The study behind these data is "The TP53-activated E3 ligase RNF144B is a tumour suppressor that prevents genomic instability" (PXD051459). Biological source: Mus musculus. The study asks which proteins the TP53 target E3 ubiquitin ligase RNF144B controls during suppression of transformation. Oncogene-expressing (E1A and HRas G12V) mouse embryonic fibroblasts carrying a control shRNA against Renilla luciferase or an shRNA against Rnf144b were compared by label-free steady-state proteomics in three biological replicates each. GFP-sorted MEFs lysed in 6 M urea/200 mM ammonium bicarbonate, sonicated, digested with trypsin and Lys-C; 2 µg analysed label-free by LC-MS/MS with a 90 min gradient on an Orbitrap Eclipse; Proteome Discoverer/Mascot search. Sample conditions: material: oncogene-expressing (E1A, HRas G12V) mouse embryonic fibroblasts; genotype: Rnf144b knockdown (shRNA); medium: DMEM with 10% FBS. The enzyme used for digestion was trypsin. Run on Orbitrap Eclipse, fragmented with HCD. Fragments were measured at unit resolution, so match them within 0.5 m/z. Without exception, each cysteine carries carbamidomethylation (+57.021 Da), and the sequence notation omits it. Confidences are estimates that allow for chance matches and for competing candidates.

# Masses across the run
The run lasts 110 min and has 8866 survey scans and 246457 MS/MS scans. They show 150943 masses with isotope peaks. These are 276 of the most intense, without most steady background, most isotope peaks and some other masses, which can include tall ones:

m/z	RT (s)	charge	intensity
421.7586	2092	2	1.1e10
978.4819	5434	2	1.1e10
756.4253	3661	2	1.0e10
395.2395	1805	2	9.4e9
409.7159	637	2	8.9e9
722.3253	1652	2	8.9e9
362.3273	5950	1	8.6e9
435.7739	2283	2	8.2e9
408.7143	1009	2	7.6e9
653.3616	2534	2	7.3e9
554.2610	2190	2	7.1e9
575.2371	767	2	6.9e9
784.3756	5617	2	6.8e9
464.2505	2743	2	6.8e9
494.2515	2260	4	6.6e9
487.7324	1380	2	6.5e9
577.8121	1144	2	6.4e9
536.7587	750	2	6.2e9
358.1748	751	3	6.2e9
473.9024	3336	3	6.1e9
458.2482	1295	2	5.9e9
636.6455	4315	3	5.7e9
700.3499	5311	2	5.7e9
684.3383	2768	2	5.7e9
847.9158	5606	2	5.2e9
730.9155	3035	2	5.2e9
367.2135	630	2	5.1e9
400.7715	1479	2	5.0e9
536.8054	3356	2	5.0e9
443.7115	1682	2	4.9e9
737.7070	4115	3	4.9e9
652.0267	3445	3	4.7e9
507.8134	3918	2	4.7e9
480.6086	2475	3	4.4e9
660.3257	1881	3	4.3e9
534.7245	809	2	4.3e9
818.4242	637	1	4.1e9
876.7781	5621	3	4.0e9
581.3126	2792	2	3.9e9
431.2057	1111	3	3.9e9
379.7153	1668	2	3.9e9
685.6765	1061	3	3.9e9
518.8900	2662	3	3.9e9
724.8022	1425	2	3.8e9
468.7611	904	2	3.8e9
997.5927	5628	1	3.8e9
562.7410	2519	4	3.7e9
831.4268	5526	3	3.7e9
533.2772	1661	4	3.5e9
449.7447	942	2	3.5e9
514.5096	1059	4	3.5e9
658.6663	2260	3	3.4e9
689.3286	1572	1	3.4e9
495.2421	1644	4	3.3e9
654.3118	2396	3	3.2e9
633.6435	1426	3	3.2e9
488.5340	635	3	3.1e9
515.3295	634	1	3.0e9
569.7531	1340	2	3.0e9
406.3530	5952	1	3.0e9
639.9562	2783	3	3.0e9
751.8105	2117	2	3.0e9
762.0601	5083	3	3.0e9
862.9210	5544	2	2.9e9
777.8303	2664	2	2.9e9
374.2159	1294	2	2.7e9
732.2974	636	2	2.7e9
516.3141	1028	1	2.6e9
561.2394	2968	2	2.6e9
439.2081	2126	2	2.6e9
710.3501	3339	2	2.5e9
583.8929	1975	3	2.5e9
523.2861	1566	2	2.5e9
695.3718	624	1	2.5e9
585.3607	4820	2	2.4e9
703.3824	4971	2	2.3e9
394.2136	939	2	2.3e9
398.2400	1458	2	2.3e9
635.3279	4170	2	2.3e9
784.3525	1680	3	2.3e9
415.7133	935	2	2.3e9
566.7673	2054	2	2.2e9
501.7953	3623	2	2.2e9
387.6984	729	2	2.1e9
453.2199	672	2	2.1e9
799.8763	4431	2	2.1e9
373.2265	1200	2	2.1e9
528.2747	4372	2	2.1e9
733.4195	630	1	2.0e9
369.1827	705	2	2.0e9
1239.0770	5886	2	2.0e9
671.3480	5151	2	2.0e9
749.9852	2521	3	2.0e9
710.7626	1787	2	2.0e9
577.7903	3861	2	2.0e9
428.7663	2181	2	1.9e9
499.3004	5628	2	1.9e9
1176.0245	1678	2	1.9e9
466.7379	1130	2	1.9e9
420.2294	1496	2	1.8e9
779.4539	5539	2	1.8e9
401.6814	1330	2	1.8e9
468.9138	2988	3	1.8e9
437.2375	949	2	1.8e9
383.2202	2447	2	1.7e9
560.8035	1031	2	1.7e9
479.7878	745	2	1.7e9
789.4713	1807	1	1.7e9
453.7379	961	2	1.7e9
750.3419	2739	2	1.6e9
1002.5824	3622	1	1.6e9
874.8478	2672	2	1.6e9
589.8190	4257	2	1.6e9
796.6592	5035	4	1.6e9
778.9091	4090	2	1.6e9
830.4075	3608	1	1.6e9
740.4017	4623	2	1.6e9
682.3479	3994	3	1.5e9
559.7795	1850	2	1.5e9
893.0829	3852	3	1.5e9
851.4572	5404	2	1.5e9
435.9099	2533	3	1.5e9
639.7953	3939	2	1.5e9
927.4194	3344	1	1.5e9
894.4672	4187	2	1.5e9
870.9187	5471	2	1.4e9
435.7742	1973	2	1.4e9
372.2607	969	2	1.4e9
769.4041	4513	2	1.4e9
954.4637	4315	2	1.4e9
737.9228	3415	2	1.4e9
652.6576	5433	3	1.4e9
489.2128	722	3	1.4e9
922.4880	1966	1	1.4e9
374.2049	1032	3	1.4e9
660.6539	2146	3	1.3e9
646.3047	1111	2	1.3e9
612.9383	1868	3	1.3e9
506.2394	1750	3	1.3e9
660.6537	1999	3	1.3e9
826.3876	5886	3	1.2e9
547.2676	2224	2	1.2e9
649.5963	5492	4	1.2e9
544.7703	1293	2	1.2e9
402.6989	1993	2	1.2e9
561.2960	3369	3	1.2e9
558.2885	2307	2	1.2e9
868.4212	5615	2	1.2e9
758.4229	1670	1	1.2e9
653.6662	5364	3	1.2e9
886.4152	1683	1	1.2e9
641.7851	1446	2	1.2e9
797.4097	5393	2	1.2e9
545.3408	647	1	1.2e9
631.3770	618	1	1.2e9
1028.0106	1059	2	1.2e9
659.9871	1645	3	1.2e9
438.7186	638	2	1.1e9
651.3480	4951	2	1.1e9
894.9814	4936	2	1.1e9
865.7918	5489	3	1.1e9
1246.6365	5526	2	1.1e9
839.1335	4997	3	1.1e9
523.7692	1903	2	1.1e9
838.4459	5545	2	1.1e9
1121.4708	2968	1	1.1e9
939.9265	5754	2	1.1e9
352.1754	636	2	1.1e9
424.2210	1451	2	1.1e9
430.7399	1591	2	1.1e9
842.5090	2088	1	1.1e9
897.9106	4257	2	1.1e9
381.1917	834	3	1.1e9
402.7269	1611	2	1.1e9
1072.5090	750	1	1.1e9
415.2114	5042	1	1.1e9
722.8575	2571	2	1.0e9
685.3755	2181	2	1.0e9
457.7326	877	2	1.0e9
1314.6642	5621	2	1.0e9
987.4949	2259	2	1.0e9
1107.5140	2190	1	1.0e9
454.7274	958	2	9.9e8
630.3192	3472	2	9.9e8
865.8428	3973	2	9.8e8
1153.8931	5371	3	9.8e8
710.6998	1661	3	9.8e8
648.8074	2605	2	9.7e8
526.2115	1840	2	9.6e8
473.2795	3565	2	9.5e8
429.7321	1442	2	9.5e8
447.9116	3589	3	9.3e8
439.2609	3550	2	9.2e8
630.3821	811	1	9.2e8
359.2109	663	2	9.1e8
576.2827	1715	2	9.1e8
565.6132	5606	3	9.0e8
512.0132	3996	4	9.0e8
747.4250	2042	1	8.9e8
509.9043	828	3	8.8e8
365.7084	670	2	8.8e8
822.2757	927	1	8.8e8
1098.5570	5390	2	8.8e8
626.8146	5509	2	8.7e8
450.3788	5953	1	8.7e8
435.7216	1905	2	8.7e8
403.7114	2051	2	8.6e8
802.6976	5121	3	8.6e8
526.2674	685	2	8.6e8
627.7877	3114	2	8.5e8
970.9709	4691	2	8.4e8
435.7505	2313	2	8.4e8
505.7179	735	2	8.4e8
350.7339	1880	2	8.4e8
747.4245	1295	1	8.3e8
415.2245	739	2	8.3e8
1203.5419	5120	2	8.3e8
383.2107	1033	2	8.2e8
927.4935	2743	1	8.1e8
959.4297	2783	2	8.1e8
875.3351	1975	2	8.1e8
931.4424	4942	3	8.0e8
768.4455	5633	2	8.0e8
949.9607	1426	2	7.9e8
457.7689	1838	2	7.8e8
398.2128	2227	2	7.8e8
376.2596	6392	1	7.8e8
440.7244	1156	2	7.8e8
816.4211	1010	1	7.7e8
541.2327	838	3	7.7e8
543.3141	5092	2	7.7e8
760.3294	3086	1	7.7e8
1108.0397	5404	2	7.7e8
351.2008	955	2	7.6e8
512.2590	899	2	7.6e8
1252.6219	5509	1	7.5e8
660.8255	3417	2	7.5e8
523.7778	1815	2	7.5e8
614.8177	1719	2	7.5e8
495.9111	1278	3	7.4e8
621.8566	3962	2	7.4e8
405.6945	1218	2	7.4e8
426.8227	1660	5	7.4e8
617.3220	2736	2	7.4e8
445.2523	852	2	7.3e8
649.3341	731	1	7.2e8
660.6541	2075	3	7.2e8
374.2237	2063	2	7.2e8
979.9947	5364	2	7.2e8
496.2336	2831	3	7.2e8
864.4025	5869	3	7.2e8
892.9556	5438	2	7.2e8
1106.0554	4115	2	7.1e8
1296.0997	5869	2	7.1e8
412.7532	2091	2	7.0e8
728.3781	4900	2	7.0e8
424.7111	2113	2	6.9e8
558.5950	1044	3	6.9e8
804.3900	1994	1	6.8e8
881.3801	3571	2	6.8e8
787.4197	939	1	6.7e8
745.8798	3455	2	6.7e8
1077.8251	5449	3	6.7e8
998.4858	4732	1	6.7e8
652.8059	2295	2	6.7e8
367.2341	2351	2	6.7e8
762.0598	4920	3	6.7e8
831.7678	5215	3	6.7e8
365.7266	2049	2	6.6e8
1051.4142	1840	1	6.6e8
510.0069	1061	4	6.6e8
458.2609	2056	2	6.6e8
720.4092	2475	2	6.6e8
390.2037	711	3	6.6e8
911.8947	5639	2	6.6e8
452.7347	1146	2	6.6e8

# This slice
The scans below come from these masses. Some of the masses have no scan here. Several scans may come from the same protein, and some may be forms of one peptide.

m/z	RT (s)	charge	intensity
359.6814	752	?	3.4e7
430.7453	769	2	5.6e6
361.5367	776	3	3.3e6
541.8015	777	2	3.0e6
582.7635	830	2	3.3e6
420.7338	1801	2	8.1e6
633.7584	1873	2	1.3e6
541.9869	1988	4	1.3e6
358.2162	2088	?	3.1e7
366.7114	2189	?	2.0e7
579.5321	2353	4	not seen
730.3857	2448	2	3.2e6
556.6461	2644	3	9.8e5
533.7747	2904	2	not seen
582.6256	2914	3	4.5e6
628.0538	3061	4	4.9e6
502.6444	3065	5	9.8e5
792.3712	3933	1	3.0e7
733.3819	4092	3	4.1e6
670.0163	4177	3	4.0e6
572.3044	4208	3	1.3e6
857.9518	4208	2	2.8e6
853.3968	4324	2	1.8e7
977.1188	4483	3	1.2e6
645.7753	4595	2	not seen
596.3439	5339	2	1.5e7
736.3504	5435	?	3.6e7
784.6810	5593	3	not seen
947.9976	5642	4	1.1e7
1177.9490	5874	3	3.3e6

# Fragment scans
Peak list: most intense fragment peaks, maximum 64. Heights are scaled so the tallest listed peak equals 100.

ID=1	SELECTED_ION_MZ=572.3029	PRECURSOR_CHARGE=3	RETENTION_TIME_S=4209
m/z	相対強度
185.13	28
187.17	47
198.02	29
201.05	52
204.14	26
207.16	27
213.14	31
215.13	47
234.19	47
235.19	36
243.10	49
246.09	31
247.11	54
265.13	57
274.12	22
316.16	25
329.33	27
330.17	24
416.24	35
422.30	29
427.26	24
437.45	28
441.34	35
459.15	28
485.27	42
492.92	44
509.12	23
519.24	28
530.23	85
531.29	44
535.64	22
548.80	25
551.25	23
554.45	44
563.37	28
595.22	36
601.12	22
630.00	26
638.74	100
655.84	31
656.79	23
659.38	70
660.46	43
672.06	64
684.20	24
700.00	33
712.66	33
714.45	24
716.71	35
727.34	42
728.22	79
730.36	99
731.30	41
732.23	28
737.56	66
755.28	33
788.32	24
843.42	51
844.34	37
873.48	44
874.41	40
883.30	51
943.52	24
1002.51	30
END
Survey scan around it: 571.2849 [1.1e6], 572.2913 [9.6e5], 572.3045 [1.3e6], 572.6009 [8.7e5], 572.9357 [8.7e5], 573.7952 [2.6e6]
Leading candidate: GSAEITTLVLAENSPGR, 0.90
Protein: Structural maintenance of chromosomes flexible hinge domain-containing protein 1 (Smchd1, Q6P5D8)
Peak annotations: 329.33 y3; 416.24 y4; 530.23 y5; 659.38 y6; 730.36 y7; 843.42 y8; 422.30 y8++; 198.02 b3-H2O; 731.30 y7 iso1

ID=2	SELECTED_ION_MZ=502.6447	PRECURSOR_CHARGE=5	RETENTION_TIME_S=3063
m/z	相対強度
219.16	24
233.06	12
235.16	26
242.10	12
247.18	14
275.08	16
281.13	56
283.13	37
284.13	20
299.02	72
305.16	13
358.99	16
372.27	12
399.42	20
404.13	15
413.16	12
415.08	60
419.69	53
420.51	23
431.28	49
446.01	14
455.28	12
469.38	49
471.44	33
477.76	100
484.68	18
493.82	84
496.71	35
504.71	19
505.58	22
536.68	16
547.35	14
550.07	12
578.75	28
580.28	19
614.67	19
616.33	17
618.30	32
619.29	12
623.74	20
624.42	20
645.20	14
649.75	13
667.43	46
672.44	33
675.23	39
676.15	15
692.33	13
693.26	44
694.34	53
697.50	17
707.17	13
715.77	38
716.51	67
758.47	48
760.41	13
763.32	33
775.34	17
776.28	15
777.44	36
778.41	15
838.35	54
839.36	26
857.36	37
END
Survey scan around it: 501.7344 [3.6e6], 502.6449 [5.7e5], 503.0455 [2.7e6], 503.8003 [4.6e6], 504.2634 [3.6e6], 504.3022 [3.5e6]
Leading candidate: HHGVPFYVAAPSSSCDLHLETGK, 0.99
Protein: Methylthioribose-1-phosphate isomerase (Mri1, Q9CQT1)
Peak annotations: 305.16 y3; 547.35 y5; 399.42 y7++; 667.43 y12++; 715.77 y13++; 477.76 y13+++; 275.08 b2; 431.28 b4; 675.23 b6; 838.35 b7; 419.69 b7++; 469.38 b8++; 504.71 b9++; 857.36 b16++; 413.16 b4-H2O; 247.18 a2; 839.36 b7 iso1

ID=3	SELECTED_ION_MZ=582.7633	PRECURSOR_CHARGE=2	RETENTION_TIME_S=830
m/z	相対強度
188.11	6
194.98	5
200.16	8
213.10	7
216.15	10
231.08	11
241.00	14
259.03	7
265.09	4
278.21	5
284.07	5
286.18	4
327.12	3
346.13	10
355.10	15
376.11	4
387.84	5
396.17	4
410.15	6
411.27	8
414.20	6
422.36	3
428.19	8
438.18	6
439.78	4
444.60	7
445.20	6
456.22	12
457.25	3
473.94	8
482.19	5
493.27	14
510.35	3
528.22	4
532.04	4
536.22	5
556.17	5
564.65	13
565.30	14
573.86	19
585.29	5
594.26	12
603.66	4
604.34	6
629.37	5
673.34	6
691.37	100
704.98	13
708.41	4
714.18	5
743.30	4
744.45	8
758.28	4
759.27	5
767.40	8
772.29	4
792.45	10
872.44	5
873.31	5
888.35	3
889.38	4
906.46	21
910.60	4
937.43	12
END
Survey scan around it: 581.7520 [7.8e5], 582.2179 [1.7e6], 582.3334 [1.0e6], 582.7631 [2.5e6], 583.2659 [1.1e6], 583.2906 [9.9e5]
Leading candidate: EENTPTSQMK, 0.99
Protein: Terminal uridylyltransferase 4 (Tut4, B2RX14)
Peak annotations: 278.21 y2; 493.27 y4; 594.26 y5; 691.37 y6; 346.13 y6++; 792.45 y7; 906.46 y8; 259.03 b2; 759.27 b7; 673.34 y6-H2O; 888.35 y8-H2O; 241.00 b2-H2O; 355.10 b3-H2O; 456.22 b4-H2O; 231.08 a2; 573.86 parent-H2O++

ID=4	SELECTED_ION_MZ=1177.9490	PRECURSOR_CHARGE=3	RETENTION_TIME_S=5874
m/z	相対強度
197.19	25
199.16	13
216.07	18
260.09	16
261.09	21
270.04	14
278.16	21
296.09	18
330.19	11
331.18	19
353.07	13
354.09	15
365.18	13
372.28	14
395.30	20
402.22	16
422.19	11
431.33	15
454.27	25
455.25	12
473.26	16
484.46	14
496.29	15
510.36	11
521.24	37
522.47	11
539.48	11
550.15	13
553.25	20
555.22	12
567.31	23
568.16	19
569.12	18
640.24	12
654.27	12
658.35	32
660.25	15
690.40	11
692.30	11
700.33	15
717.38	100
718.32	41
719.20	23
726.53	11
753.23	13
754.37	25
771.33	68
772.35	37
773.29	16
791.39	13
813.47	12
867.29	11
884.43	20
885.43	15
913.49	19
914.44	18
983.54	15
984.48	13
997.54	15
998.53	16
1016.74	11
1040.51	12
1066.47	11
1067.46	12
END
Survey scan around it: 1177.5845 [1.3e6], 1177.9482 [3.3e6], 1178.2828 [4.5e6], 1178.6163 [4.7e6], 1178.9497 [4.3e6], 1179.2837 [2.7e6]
Leading candidate: AMQAAGQIPATALLPTMTPDGLAVTPTPVPVVGSQM, 0.90
Protein: Splicing factor U2AF 65 kDa subunit (U2af2, P26369)
Peak annotations: 278.16 y2; 365.18 y3; 422.19 y4; 521.24 y5; 717.38 y7; 913.49 y9; 331.18 b3; 402.22 b4; 473.26 b5; 658.35 b7; 771.33 b8; 1040.51 b11; 884.43 b18++; 260.09 y2-H2O; 261.09 y2-NH3; 700.33 y7-NH3; 997.54 y10-NH3; 754.37 b8-NH3; 718.32 y7 iso1; 772.35 b8 iso1

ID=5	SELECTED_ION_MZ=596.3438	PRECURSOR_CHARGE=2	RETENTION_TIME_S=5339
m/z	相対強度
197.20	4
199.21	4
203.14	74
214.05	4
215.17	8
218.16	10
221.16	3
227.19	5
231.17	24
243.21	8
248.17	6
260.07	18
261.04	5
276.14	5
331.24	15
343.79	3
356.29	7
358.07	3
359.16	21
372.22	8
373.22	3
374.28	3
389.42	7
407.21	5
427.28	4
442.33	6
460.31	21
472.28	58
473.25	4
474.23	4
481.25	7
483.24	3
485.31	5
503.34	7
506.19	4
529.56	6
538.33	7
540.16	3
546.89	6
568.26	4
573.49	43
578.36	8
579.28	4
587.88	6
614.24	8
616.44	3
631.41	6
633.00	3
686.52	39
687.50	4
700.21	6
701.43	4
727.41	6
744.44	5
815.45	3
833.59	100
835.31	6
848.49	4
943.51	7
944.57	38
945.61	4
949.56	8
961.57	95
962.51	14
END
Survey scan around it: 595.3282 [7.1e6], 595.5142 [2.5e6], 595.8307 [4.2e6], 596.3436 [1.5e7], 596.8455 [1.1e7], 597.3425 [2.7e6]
Leading candidate: VMQFILELAK, 0.99
Protein: Hsp90 co-chaperone Cdc37 (Cdc37, Q61081)
Peak annotations: 218.16 y2; 460.31 y4; 573.49 y5; 686.52 y6; 343.79 y6++; 833.59 y7; 961.57 y8; 231.17 b2; 359.16 b3; 506.19 b4; 442.33 y4-H2O; 815.45 y7-H2O; 943.51 y8-H2O; 944.57 y8-NH3; 472.28 y8-H2O++; 203.14 a2; 331.24 y3 or a3; 687.50 y6 iso1; 945.61 y8-NH3 iso1; 962.51 y8 iso1

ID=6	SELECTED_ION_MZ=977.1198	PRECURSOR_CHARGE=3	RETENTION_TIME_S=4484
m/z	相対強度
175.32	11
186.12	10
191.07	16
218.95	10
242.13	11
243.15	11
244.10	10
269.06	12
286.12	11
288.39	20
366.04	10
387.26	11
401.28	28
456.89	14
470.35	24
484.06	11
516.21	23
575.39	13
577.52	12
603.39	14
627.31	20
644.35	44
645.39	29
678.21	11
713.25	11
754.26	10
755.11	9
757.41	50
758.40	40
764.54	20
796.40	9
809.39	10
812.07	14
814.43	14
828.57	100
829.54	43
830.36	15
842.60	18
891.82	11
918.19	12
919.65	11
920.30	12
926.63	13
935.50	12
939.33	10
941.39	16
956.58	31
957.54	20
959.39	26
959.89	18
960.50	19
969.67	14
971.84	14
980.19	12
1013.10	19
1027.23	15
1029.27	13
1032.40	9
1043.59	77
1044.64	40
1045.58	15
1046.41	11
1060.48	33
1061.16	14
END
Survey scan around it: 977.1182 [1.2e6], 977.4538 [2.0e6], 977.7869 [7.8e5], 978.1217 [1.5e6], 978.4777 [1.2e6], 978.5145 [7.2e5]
Leading candidate: SMDNENMHTPDIGGQGTTSQAIQDIIR, 0.99
Protein: Isocitrate dehydrogenase [NAD] subunit gamma 1, mitochondrial (Idh3g, P70404)
Peak annotations: 175.32 y1; 288.39 y2; 401.28 y3; 516.21 y4; 644.35 y5; 757.41 y6; 828.57 y7; 956.58 y8; 1043.59 y9; 218.95 b2; 959.39 b8; 1060.48 b9; 814.43 b15++; 627.31 y5-NH3; 941.39 b8-H2O; 191.07 a2; 957.54 y8 iso1; 1044.64 y9 iso1

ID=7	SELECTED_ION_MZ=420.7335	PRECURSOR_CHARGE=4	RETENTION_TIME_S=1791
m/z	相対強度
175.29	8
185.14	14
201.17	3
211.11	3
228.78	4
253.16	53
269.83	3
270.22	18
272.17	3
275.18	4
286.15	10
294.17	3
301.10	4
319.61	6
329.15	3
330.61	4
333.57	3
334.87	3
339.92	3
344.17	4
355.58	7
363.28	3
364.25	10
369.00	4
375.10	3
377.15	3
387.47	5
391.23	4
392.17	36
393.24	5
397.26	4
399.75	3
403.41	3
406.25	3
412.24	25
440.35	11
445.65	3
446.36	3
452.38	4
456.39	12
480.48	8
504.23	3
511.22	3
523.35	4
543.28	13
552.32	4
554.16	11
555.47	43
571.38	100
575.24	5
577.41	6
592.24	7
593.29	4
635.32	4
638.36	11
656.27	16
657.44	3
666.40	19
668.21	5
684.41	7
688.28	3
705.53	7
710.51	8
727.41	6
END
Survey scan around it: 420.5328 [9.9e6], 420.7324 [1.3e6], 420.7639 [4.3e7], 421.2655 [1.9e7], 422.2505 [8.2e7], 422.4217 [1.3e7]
Leading candidate: unassigned

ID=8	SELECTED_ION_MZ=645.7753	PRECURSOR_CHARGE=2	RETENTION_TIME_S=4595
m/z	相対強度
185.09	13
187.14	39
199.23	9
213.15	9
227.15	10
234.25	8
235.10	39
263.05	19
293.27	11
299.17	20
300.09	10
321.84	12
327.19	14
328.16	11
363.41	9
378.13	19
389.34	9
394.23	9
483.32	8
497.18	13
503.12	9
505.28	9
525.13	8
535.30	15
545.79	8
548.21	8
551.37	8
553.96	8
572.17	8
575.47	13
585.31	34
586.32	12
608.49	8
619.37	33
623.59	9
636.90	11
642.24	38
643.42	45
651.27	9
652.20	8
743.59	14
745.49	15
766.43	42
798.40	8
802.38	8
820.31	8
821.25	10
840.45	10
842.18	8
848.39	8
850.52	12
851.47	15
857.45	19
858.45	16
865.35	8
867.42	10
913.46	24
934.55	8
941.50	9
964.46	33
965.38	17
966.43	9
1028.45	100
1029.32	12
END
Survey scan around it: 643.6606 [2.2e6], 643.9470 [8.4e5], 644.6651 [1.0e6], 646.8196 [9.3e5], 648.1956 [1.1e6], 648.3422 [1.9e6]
Leading candidate: MMDFFNAQMR, 0.99
Protein: Splicing factor U2AF 65 kDa subunit (U2af2, P26369)
Peak annotations: 505.28 y4; 619.37 y5; 766.43 y6; 913.46 y7; 1028.45 y8; 263.05 b2; 378.13 b3; 525.13 b4; 857.45 b7; 235.10 a2; 497.18 a4; 636.90 parent-H2O++; 1029.32 y8 iso1

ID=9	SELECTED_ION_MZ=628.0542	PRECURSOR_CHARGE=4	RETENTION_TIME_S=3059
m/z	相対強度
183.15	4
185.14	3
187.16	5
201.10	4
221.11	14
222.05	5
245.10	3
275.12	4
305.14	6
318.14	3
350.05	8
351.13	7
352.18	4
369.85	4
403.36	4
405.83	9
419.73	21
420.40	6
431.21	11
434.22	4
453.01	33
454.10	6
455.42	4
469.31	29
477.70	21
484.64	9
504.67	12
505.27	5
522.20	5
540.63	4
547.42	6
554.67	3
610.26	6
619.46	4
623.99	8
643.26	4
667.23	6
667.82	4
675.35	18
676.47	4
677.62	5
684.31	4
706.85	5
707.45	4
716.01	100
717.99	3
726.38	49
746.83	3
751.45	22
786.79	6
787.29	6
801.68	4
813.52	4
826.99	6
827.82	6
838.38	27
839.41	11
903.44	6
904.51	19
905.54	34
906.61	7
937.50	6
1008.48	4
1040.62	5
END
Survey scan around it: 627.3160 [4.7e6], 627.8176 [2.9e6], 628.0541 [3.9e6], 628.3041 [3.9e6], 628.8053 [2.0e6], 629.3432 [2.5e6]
Same neutral mass as scan 2, at another charge and at about the same time. Shared peaks include scan 2's b7, b7++, b8++, b9++, y3, y5, y13++ and y13+++.
Leading candidate: HHGVPFYVAAPSSSCDLHLETGK, 0.99
Protein: Methylthioribose-1-phosphate isomerase (Mri1, Q9CQT1)
Peak annotations: 305.14 y3; 434.22 y4; 547.42 y5; 684.31 y6; 716.01 y13++; 477.70 y13+++; 751.45 y14++; 726.38 y20+++; 275.12 b2; 431.21 b4; 675.35 b6; 838.38 b7; 419.73 b7++; 937.50 b8; 469.31 b8++; 1008.48 b9; 504.67 b9++; 187.16 y2-NH3; 904.51 b17-H2O++; 676.47 b6 iso1; 839.41 b7 iso1

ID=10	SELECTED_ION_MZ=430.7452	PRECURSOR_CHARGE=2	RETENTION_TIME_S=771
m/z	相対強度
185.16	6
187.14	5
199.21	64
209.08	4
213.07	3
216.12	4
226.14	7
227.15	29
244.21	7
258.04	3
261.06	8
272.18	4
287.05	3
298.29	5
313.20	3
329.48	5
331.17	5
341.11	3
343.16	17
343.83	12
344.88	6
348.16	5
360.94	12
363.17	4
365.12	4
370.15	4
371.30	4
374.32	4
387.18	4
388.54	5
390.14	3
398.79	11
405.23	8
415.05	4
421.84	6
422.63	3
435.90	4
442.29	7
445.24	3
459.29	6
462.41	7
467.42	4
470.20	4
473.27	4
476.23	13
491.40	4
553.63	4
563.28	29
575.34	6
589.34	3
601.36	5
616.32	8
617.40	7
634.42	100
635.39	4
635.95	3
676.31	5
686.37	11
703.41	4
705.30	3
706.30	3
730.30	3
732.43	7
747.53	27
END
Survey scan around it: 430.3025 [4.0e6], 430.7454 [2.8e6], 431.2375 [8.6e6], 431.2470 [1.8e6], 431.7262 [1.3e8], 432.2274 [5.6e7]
Leading candidate: LLASAGSNK, 0.99
Protein: Ribosome quality control complex subunit NEMF (Nemf, Q8CCP0)
Peak annotations: 261.06 y2; 348.16 y3; 405.23 y4; 476.23 y5; 563.28 y6; 634.42 y7; 747.53 y8; 227.15 b2; 298.29 b3; 331.17 y3-NH3; 387.18 y4-H2O; 616.32 y7-H2O; 209.08 b2-H2O; 199.21 a2; 686.37 a8; 635.39 y7 iso1

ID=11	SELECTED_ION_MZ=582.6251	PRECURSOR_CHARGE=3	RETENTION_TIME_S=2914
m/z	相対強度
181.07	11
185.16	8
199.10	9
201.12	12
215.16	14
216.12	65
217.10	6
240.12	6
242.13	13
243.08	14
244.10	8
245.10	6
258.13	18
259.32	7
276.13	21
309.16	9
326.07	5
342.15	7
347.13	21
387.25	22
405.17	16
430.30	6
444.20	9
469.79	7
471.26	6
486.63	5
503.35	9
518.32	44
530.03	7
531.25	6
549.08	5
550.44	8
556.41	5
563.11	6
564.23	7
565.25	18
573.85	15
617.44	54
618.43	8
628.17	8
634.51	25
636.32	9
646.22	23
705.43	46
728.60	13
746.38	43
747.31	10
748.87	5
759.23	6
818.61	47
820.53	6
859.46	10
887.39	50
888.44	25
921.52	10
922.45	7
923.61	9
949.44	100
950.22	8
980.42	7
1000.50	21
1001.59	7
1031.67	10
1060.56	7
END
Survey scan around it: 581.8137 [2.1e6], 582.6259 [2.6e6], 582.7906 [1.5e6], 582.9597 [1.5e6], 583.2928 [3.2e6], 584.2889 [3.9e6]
Leading candidate: KLPCESGDLEVIEEK, 0.99
Protein: Ribosome quality control complex subunit NEMF (Nemf, Q8CCP0)
Peak annotations: 276.13 y2; 405.17 y3; 518.32 y4; 617.44 y5; 309.16 y5++; 746.38 y6; 859.46 y7; 430.30 y7++; 242.13 b2; 628.17 b5; 887.39 b8; 444.20 b8++; 1000.50 b9; 565.25 b10++; 258.13 y2-H2O; 556.41 b10-H2O++; 471.26 a4; 618.43 y5 iso1; 747.31 y6 iso1; 888.44 b8 iso1; 1001.59 b9 iso1

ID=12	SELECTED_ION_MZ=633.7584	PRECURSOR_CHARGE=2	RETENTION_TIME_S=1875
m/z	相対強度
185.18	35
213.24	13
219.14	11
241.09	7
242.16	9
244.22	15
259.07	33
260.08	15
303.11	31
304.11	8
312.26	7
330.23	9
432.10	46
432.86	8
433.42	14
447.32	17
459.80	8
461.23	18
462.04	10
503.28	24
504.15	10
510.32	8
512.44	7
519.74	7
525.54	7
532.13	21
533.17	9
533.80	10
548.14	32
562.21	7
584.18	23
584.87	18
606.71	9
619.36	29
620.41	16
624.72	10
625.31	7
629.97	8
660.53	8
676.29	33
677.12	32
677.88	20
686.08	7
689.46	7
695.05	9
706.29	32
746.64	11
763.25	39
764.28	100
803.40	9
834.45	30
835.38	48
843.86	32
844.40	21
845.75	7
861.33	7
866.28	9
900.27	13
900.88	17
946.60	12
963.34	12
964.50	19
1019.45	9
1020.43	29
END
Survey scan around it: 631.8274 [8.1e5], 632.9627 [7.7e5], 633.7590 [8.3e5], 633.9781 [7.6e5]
Leading candidate: ESSEEGGSAEER, 0.85 or another sequence or form, 0.15
Protein: Protein Njmu-R1 (Q9CYI0)
Peak annotations: 834.45 y8; 562.21 b5; 619.36 b6; 676.29 b7; 763.25 b8; 433.42 y3 or b4; 963.34 b10 or y9; 624.72 parent-H2O++

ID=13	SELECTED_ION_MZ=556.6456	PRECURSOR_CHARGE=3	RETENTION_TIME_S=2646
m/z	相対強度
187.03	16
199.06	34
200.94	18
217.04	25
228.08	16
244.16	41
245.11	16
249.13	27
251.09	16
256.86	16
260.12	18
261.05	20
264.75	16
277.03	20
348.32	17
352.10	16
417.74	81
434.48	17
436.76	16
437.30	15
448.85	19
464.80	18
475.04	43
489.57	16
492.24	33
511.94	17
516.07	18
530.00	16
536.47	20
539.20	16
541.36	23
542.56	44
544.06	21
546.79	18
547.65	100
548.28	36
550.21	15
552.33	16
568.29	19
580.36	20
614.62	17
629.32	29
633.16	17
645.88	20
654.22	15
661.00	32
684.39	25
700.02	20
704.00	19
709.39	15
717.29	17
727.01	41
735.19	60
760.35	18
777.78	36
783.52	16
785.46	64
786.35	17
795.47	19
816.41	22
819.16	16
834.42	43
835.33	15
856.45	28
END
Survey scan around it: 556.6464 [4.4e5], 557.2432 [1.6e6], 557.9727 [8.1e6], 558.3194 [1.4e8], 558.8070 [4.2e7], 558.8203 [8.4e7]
Leading candidate: not identified

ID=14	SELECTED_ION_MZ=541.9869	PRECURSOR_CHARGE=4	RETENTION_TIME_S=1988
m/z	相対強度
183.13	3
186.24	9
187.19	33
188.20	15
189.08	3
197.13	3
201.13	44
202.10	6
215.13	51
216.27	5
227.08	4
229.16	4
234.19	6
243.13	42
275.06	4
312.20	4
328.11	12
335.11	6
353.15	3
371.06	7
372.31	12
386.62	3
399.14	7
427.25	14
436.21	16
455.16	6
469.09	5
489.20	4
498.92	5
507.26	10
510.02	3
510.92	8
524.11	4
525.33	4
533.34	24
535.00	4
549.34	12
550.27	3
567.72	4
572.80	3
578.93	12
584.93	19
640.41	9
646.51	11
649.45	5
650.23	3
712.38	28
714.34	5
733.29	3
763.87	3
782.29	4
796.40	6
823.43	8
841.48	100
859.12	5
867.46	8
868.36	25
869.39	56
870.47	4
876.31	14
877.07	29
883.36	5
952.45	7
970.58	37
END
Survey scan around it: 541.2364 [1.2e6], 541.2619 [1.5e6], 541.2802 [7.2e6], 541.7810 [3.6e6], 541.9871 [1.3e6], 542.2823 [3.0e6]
Leading candidate: DIGKPEVEYDCDNMQHSK, 0.99
Protein: E3 ubiquitin-protein ligase TRIM33 (Trim33, Q99PP7)
Peak annotations: 234.19 y2; 371.06 y3; 186.24 y3++; 567.72 y9++; 876.31 y14++; 584.93 y14+++; 646.51 y16+++; 229.16 b2; 868.36 b8; 353.15 y3-H2O; 507.26 b9-H2O++; 201.13 a2; 640.41 b6 or y10-H2O++

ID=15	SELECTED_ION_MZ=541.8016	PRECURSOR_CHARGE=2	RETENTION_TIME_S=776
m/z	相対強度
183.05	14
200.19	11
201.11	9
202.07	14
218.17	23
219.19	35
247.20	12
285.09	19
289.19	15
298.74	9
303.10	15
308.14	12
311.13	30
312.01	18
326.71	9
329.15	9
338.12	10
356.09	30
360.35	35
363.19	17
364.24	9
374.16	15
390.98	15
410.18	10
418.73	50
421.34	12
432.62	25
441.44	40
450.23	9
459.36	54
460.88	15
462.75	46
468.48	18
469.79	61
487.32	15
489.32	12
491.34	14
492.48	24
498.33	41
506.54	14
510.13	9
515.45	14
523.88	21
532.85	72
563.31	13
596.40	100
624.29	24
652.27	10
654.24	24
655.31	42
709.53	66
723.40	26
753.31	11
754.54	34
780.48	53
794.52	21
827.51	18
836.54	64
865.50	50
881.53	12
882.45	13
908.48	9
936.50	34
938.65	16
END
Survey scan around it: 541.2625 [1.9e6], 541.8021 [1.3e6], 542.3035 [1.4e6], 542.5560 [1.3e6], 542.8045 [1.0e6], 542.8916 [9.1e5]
Leading candidate: SGGTALHVAAAK, 0.99
Protein: Protein phosphatase 1 regulatory subunit 12A (Ppp1r12a, Q9DBR7)
Peak annotations: 218.17 y2; 289.19 y3; 360.35 y4; 459.36 y5; 596.40 y6; 298.74 y6++; 709.53 y7; 780.48 y8; 390.98 y8++; 881.53 y9; 441.44 y9++; 938.65 y10; 469.79 y10++; 498.33 y11++; 202.07 b3; 303.10 b4; 374.16 b5; 487.32 b6; 624.29 b7; 723.40 b8; 794.52 b9; 865.50 b10; 936.50 b11; 200.19 y2-H2O; 285.09 b4-H2O; 356.09 b5-H2O; 532.85 parent-H2O++

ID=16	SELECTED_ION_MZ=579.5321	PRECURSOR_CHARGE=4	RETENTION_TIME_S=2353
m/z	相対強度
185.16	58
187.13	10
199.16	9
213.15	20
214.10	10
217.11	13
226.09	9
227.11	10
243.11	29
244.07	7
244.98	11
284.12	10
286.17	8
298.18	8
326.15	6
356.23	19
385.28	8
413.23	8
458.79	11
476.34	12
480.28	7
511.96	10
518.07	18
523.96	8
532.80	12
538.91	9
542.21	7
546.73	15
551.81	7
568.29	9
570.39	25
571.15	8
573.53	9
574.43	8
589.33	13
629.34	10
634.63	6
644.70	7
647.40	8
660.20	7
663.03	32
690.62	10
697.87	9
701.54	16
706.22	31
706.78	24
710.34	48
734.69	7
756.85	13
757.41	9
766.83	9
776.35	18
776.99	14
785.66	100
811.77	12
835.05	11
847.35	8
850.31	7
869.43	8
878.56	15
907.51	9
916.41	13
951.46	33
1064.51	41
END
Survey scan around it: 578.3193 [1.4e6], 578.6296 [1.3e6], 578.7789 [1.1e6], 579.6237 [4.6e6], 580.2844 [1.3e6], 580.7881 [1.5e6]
Leading candidate: EDVSESVGTSGQRPVFCPVHK, 0.99
Protein: E3 ubiquitin-protein ligase TRIM33 (Trim33, Q99PP7)
Peak annotations: 284.12 y2; 480.28 y4; 570.39 y9++; 634.63 y10++; 663.03 y11++; 706.22 y12++; 756.85 y13++; 785.66 y14++; 523.96 y14+++; 835.05 y15++; 878.56 y16++; 244.98 b2; 647.40 b6; 227.11 b2-H2O; 326.15 b3-H2O; 413.23 b4-H2O; 542.21 b5-H2O; 217.11 a2; 629.34 b6-H2O or y17+++; 869.43 y7-NH3 or y16-H2O++

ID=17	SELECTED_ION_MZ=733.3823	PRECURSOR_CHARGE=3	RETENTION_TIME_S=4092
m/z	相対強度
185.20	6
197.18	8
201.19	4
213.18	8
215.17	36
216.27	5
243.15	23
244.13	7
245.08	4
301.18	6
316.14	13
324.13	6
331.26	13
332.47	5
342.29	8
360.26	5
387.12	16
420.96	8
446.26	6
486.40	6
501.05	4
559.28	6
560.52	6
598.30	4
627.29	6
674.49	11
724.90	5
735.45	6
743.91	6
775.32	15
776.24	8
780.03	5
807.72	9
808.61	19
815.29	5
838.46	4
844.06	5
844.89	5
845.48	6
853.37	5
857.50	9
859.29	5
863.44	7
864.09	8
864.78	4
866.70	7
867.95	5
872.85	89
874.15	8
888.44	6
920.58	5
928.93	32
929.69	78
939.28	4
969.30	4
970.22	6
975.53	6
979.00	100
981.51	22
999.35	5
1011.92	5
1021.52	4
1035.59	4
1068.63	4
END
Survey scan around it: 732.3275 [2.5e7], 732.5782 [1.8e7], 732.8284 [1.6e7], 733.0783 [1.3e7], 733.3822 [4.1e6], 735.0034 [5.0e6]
Leading candidate: EIVIEERPSQELTDLN(+0.98)GVR, 0.90
Protein: Methylthioribose-1-phosphate isomerase (Mri1, Q9CQT1)
Peak annotations: 331.26 y3; 446.26 y4; 559.28 y5; 674.49 y6; 775.32 y7; 888.44 y8; 807.72 y14++; 872.85 y15++; 928.93 y16++; 979.00 y17++; 243.15 b2; 342.29 b3; 215.17 a2; 776.24 y7 iso1

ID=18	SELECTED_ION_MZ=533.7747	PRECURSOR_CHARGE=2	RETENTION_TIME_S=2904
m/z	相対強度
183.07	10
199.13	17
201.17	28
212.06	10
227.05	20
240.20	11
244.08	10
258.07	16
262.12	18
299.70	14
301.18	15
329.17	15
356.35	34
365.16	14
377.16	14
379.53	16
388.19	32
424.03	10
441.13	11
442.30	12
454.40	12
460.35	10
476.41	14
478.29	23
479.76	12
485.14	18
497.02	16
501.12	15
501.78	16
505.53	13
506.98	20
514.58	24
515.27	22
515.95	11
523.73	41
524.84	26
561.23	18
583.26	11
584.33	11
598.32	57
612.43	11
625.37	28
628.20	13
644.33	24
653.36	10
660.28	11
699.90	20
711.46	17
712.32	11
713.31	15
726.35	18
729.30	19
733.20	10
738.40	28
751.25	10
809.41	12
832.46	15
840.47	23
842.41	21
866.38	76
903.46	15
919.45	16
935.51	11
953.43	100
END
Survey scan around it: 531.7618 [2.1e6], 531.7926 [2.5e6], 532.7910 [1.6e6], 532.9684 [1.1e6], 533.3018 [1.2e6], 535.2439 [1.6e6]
Leading candidate: ISGALFTN(+0.98)DK, 0.98
Protein: Structural maintenance of chromosomes flexible hinge domain-containing protein 1 (Smchd1, Q6P5D8)
Peak annotations: 262.12 y2; 377.16 y3; 478.29 y4; 625.37 y5; 738.40 y6; 809.41 y7; 866.38 y8; 953.43 y9; 201.17 b2; 258.07 b3; 329.17 b4; 442.30 b5; 935.51 y9-H2O; 183.07 b2-H2O; 240.20 b3-H2O; 903.46 b9-NH3; 301.18 a4

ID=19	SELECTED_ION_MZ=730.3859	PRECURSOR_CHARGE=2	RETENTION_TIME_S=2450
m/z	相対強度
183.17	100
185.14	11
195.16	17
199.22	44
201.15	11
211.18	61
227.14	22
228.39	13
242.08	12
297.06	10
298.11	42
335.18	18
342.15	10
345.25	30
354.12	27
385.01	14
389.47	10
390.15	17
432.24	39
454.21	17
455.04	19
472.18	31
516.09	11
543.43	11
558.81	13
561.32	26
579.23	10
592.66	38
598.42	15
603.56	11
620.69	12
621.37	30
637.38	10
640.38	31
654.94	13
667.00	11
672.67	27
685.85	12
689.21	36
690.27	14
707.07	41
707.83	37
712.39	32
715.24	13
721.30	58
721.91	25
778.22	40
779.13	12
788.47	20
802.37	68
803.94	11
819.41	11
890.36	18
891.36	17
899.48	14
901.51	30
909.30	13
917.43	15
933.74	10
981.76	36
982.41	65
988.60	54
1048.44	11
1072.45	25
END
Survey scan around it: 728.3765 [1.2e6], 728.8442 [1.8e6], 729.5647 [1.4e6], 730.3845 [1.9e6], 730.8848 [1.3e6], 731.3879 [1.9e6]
Leading candidate: PLSSSSVLQESPTK, 0.99
Protein: Zinc finger CCCH domain-containing protein 11A (Zc3h11a, Q6NZF1)
Peak annotations: 345.25 y3; 432.24 y4; 561.32 y5; 689.21 y6; 802.37 y7; 901.51 y8; 988.60 y9; 211.18 b2; 298.11 b3; 385.01 b4; 472.18 b5; 899.48 b9; 454.21 b5-H2O; 640.38 b7-H2O; 183.17 a2; 721.30 parent-H2O++; 690.27 y6 iso1

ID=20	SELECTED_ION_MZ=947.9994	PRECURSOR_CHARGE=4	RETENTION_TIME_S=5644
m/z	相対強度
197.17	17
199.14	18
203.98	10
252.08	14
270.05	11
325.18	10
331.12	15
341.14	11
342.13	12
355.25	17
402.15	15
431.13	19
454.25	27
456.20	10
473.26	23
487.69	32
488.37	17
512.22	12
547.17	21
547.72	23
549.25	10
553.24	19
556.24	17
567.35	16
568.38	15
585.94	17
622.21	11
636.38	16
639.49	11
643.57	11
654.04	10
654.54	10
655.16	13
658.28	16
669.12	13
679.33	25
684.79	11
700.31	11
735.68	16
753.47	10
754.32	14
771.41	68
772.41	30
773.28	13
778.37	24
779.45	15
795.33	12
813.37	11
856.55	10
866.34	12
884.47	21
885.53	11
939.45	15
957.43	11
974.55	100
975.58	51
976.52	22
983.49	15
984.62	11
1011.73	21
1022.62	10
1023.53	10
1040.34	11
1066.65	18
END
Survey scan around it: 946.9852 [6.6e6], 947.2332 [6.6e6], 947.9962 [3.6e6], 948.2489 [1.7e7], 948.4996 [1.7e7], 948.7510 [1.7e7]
Relative to scan 4, the neutral mass is about 257.14 Da heavier. Recurring here: scan 4's b3, b4, b5, b7 and b8. Moved by the same mass: scan 4's y3 to 622.21 (y5 here), y4 to 679.33 (y6 here), y5 to 778.37 (y7 here), y7 to 974.55 (y9 here).
Leading candidate: AMQAAGQIPATALLPTMTPDGLAVTPTPVPVVGSQMTR, 0.90
Protein: Splicing factor U2AF 65 kDa subunit (U2af2, P26369)
Peak annotations: 622.21 y5; 679.33 y6; 778.37 y7; 974.55 y9; 487.69 y9++; 585.94 y11++; 636.38 y12++; 1011.73 y20++; 331.12 b3; 402.15 b4; 473.26 b5; 658.28 b7; 771.41 b8; 939.45 b10; 456.20 b5-NH3; 512.22 b6-H2O; 1023.53 b11-NH3; 772.41 b8 iso1; 779.45 y7 iso1; 975.58 y9 iso1

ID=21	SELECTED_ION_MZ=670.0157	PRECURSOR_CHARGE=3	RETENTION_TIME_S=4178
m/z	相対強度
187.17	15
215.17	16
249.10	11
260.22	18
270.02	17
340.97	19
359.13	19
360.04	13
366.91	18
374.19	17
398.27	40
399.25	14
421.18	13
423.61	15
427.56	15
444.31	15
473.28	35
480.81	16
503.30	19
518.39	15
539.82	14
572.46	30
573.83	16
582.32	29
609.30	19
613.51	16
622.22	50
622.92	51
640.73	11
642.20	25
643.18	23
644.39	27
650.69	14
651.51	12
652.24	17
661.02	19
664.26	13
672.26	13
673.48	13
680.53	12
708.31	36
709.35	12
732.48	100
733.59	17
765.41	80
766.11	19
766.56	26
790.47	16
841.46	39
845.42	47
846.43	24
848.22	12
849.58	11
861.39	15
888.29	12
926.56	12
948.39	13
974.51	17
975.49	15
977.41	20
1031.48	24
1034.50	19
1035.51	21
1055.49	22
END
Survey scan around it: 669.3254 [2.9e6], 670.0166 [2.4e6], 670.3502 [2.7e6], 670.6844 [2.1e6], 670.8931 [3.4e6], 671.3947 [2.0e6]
Leading candidate: IFHPNVGPN(+0.98)GEICVNVLK, 0.98
Protein: Ubiquitin-conjugating enzyme E2 S (Ube2s, Q921J4)
Peak annotations: 260.22 y2; 359.13 y3; 473.28 y4; 572.46 y5; 732.48 y6; 366.91 y6++; 845.42 y7; 974.51 y8; 1031.48 y9; 622.22 y11++; 650.69 y12++; 398.27 b3; 609.30 b5; 708.31 b6; 765.41 b7; 977.41 b9; 1034.50 b10; 582.32 b11++; 664.26 parent-H2O+++; 399.25 b3 iso1; 709.35 b6 iso1; 733.59 y6 iso1; 846.43 y7 iso1

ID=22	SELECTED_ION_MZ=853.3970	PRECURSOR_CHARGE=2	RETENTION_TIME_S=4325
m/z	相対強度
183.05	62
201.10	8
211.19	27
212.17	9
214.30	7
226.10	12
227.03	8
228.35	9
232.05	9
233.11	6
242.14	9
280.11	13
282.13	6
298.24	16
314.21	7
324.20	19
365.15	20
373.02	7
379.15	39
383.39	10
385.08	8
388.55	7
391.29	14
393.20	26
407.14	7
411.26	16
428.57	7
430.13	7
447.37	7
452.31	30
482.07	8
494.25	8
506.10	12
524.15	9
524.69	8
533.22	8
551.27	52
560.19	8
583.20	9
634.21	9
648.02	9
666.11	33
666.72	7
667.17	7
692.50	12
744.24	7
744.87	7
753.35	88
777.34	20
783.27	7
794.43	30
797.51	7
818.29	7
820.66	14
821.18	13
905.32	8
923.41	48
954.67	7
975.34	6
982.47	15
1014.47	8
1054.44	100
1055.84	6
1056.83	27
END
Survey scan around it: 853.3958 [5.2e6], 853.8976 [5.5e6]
Leading candidate: EAPILQMEQN(+0.98)GDFGR, 0.99
Protein: La-related protein 4 (Larp4, Q8BWW4)
Peak annotations: 232.05 y2; 379.15 y3; 494.25 y4; 551.27 y5; 666.11 y6; 794.43 y7; 923.41 y8; 1054.44 y9; 753.35 y13++; 201.10 b2; 298.24 b3; 411.26 b4; 214.30 y2-H2O; 533.22 y5-H2O; 777.34 y7-NH3; 183.05 b2-H2O; 280.11 b3-H2O; 393.20 b4-H2O

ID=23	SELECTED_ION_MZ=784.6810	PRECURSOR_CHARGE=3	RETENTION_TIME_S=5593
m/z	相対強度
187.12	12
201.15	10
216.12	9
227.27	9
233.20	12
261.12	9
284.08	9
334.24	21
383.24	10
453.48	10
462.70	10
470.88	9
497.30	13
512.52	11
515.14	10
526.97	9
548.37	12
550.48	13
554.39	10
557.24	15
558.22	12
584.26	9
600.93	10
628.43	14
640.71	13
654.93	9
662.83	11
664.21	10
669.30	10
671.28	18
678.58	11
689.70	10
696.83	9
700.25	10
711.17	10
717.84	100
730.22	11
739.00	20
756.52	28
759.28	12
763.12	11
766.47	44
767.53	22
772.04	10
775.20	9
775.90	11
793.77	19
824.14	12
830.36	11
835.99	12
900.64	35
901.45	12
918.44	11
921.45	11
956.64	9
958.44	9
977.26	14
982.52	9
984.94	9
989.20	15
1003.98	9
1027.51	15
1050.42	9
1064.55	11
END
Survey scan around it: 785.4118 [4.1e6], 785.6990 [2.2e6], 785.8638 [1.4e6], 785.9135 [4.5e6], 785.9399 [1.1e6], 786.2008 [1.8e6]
Leading candidate: no peptide assigned

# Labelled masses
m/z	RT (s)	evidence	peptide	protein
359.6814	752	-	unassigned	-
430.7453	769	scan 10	LLASAGSNK	Nemf
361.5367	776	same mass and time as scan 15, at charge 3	SGGTALHVAAAK	Ppp1r12a
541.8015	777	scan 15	SGGTALHVAAAK	Ppp1r12a
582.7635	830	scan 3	EENTPTSQMK	Tut4
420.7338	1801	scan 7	unassigned	-
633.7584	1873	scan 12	ESSEEGGSAEER	Protein Njmu-R1 (Q9CYI0)
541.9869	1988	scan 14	DIGKPEVEYDCDNMQHSK	Trim33
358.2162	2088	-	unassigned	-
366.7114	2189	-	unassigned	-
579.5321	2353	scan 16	EDVSESVGTSGQRPVFCPVHK	Trim33
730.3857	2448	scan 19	PLSSSSVLQESPTK	Zc3h11a
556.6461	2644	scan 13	unassigned	-
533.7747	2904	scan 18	ISGALFTN(+0.98)DK	Smchd1
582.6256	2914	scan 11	KLPCESGDLEVIEEK	Nemf
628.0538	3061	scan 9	HHGVPFYVAAPSSSCDLHLETGK	Mri1
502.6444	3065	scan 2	HHGVPFYVAAPSSSCDLHLETGK	Mri1
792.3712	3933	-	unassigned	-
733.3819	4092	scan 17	EIVIEERPSQELTDLN(+0.98)GVR	Mri1
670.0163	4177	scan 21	IFHPNVGPN(+0.98)GEICVNVLK	Ube2s
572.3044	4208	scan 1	GSAEITTLVLAENSPGR	Smchd1
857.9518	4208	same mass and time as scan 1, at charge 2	GSAEITTLVLAENSPGR	Smchd1
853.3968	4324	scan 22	EAPILQMEQN(+0.98)GDFGR	Larp4
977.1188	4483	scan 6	SMDNENMHTPDIGGQGTTSQAIQDIIR	Idh3g
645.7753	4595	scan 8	MMDFFNAQMR	U2af2
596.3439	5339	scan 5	VMQFILELAK	Cdc37
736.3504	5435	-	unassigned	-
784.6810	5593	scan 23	unassigned	-
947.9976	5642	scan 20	AMQAAGQIPATALLPTMTPDGLAVTPTPVPVVGSQMTR	U2af2
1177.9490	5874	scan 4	AMQAAGQIPATALLPTMTPDGLAVTPTPVPVVGSQM	U2af2

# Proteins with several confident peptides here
- Scans 1 and 18: 2 peptides of Structural maintenance of chromosomes flexible hinge domain-containing protein 1 (Smchd1, Q6P5D8). These scans cover residues 509-518 and 1569-1585 of its 2007 residues.
- Scans 2, 9 and 17: 2 peptides of Methylthioribose-1-phosphate isomerase (Mri1, Q9CQT1). These scans cover residues 271-312 of its 369 residues.
- Scans 4, 8 and 20: 3 peptides of Splicing factor U2AF 65 kDa subunit (U2af2, P26369). These scans cover residues 109-146 and 165-174 of its 475 residues.
- Scans 10 and 11: 2 peptides of Ribosome quality control complex subunit NEMF (Nemf, Q8CCP0). These scans cover residues 817-831 and 886-894 of its 1064 residues.
- Scans 14 and 16: 2 peptides of E3 ubiquitin-protein ligase TRIM33 (Trim33, Q99PP7). These scans cover residues 276-296 and 948-965 of its 1142 residues.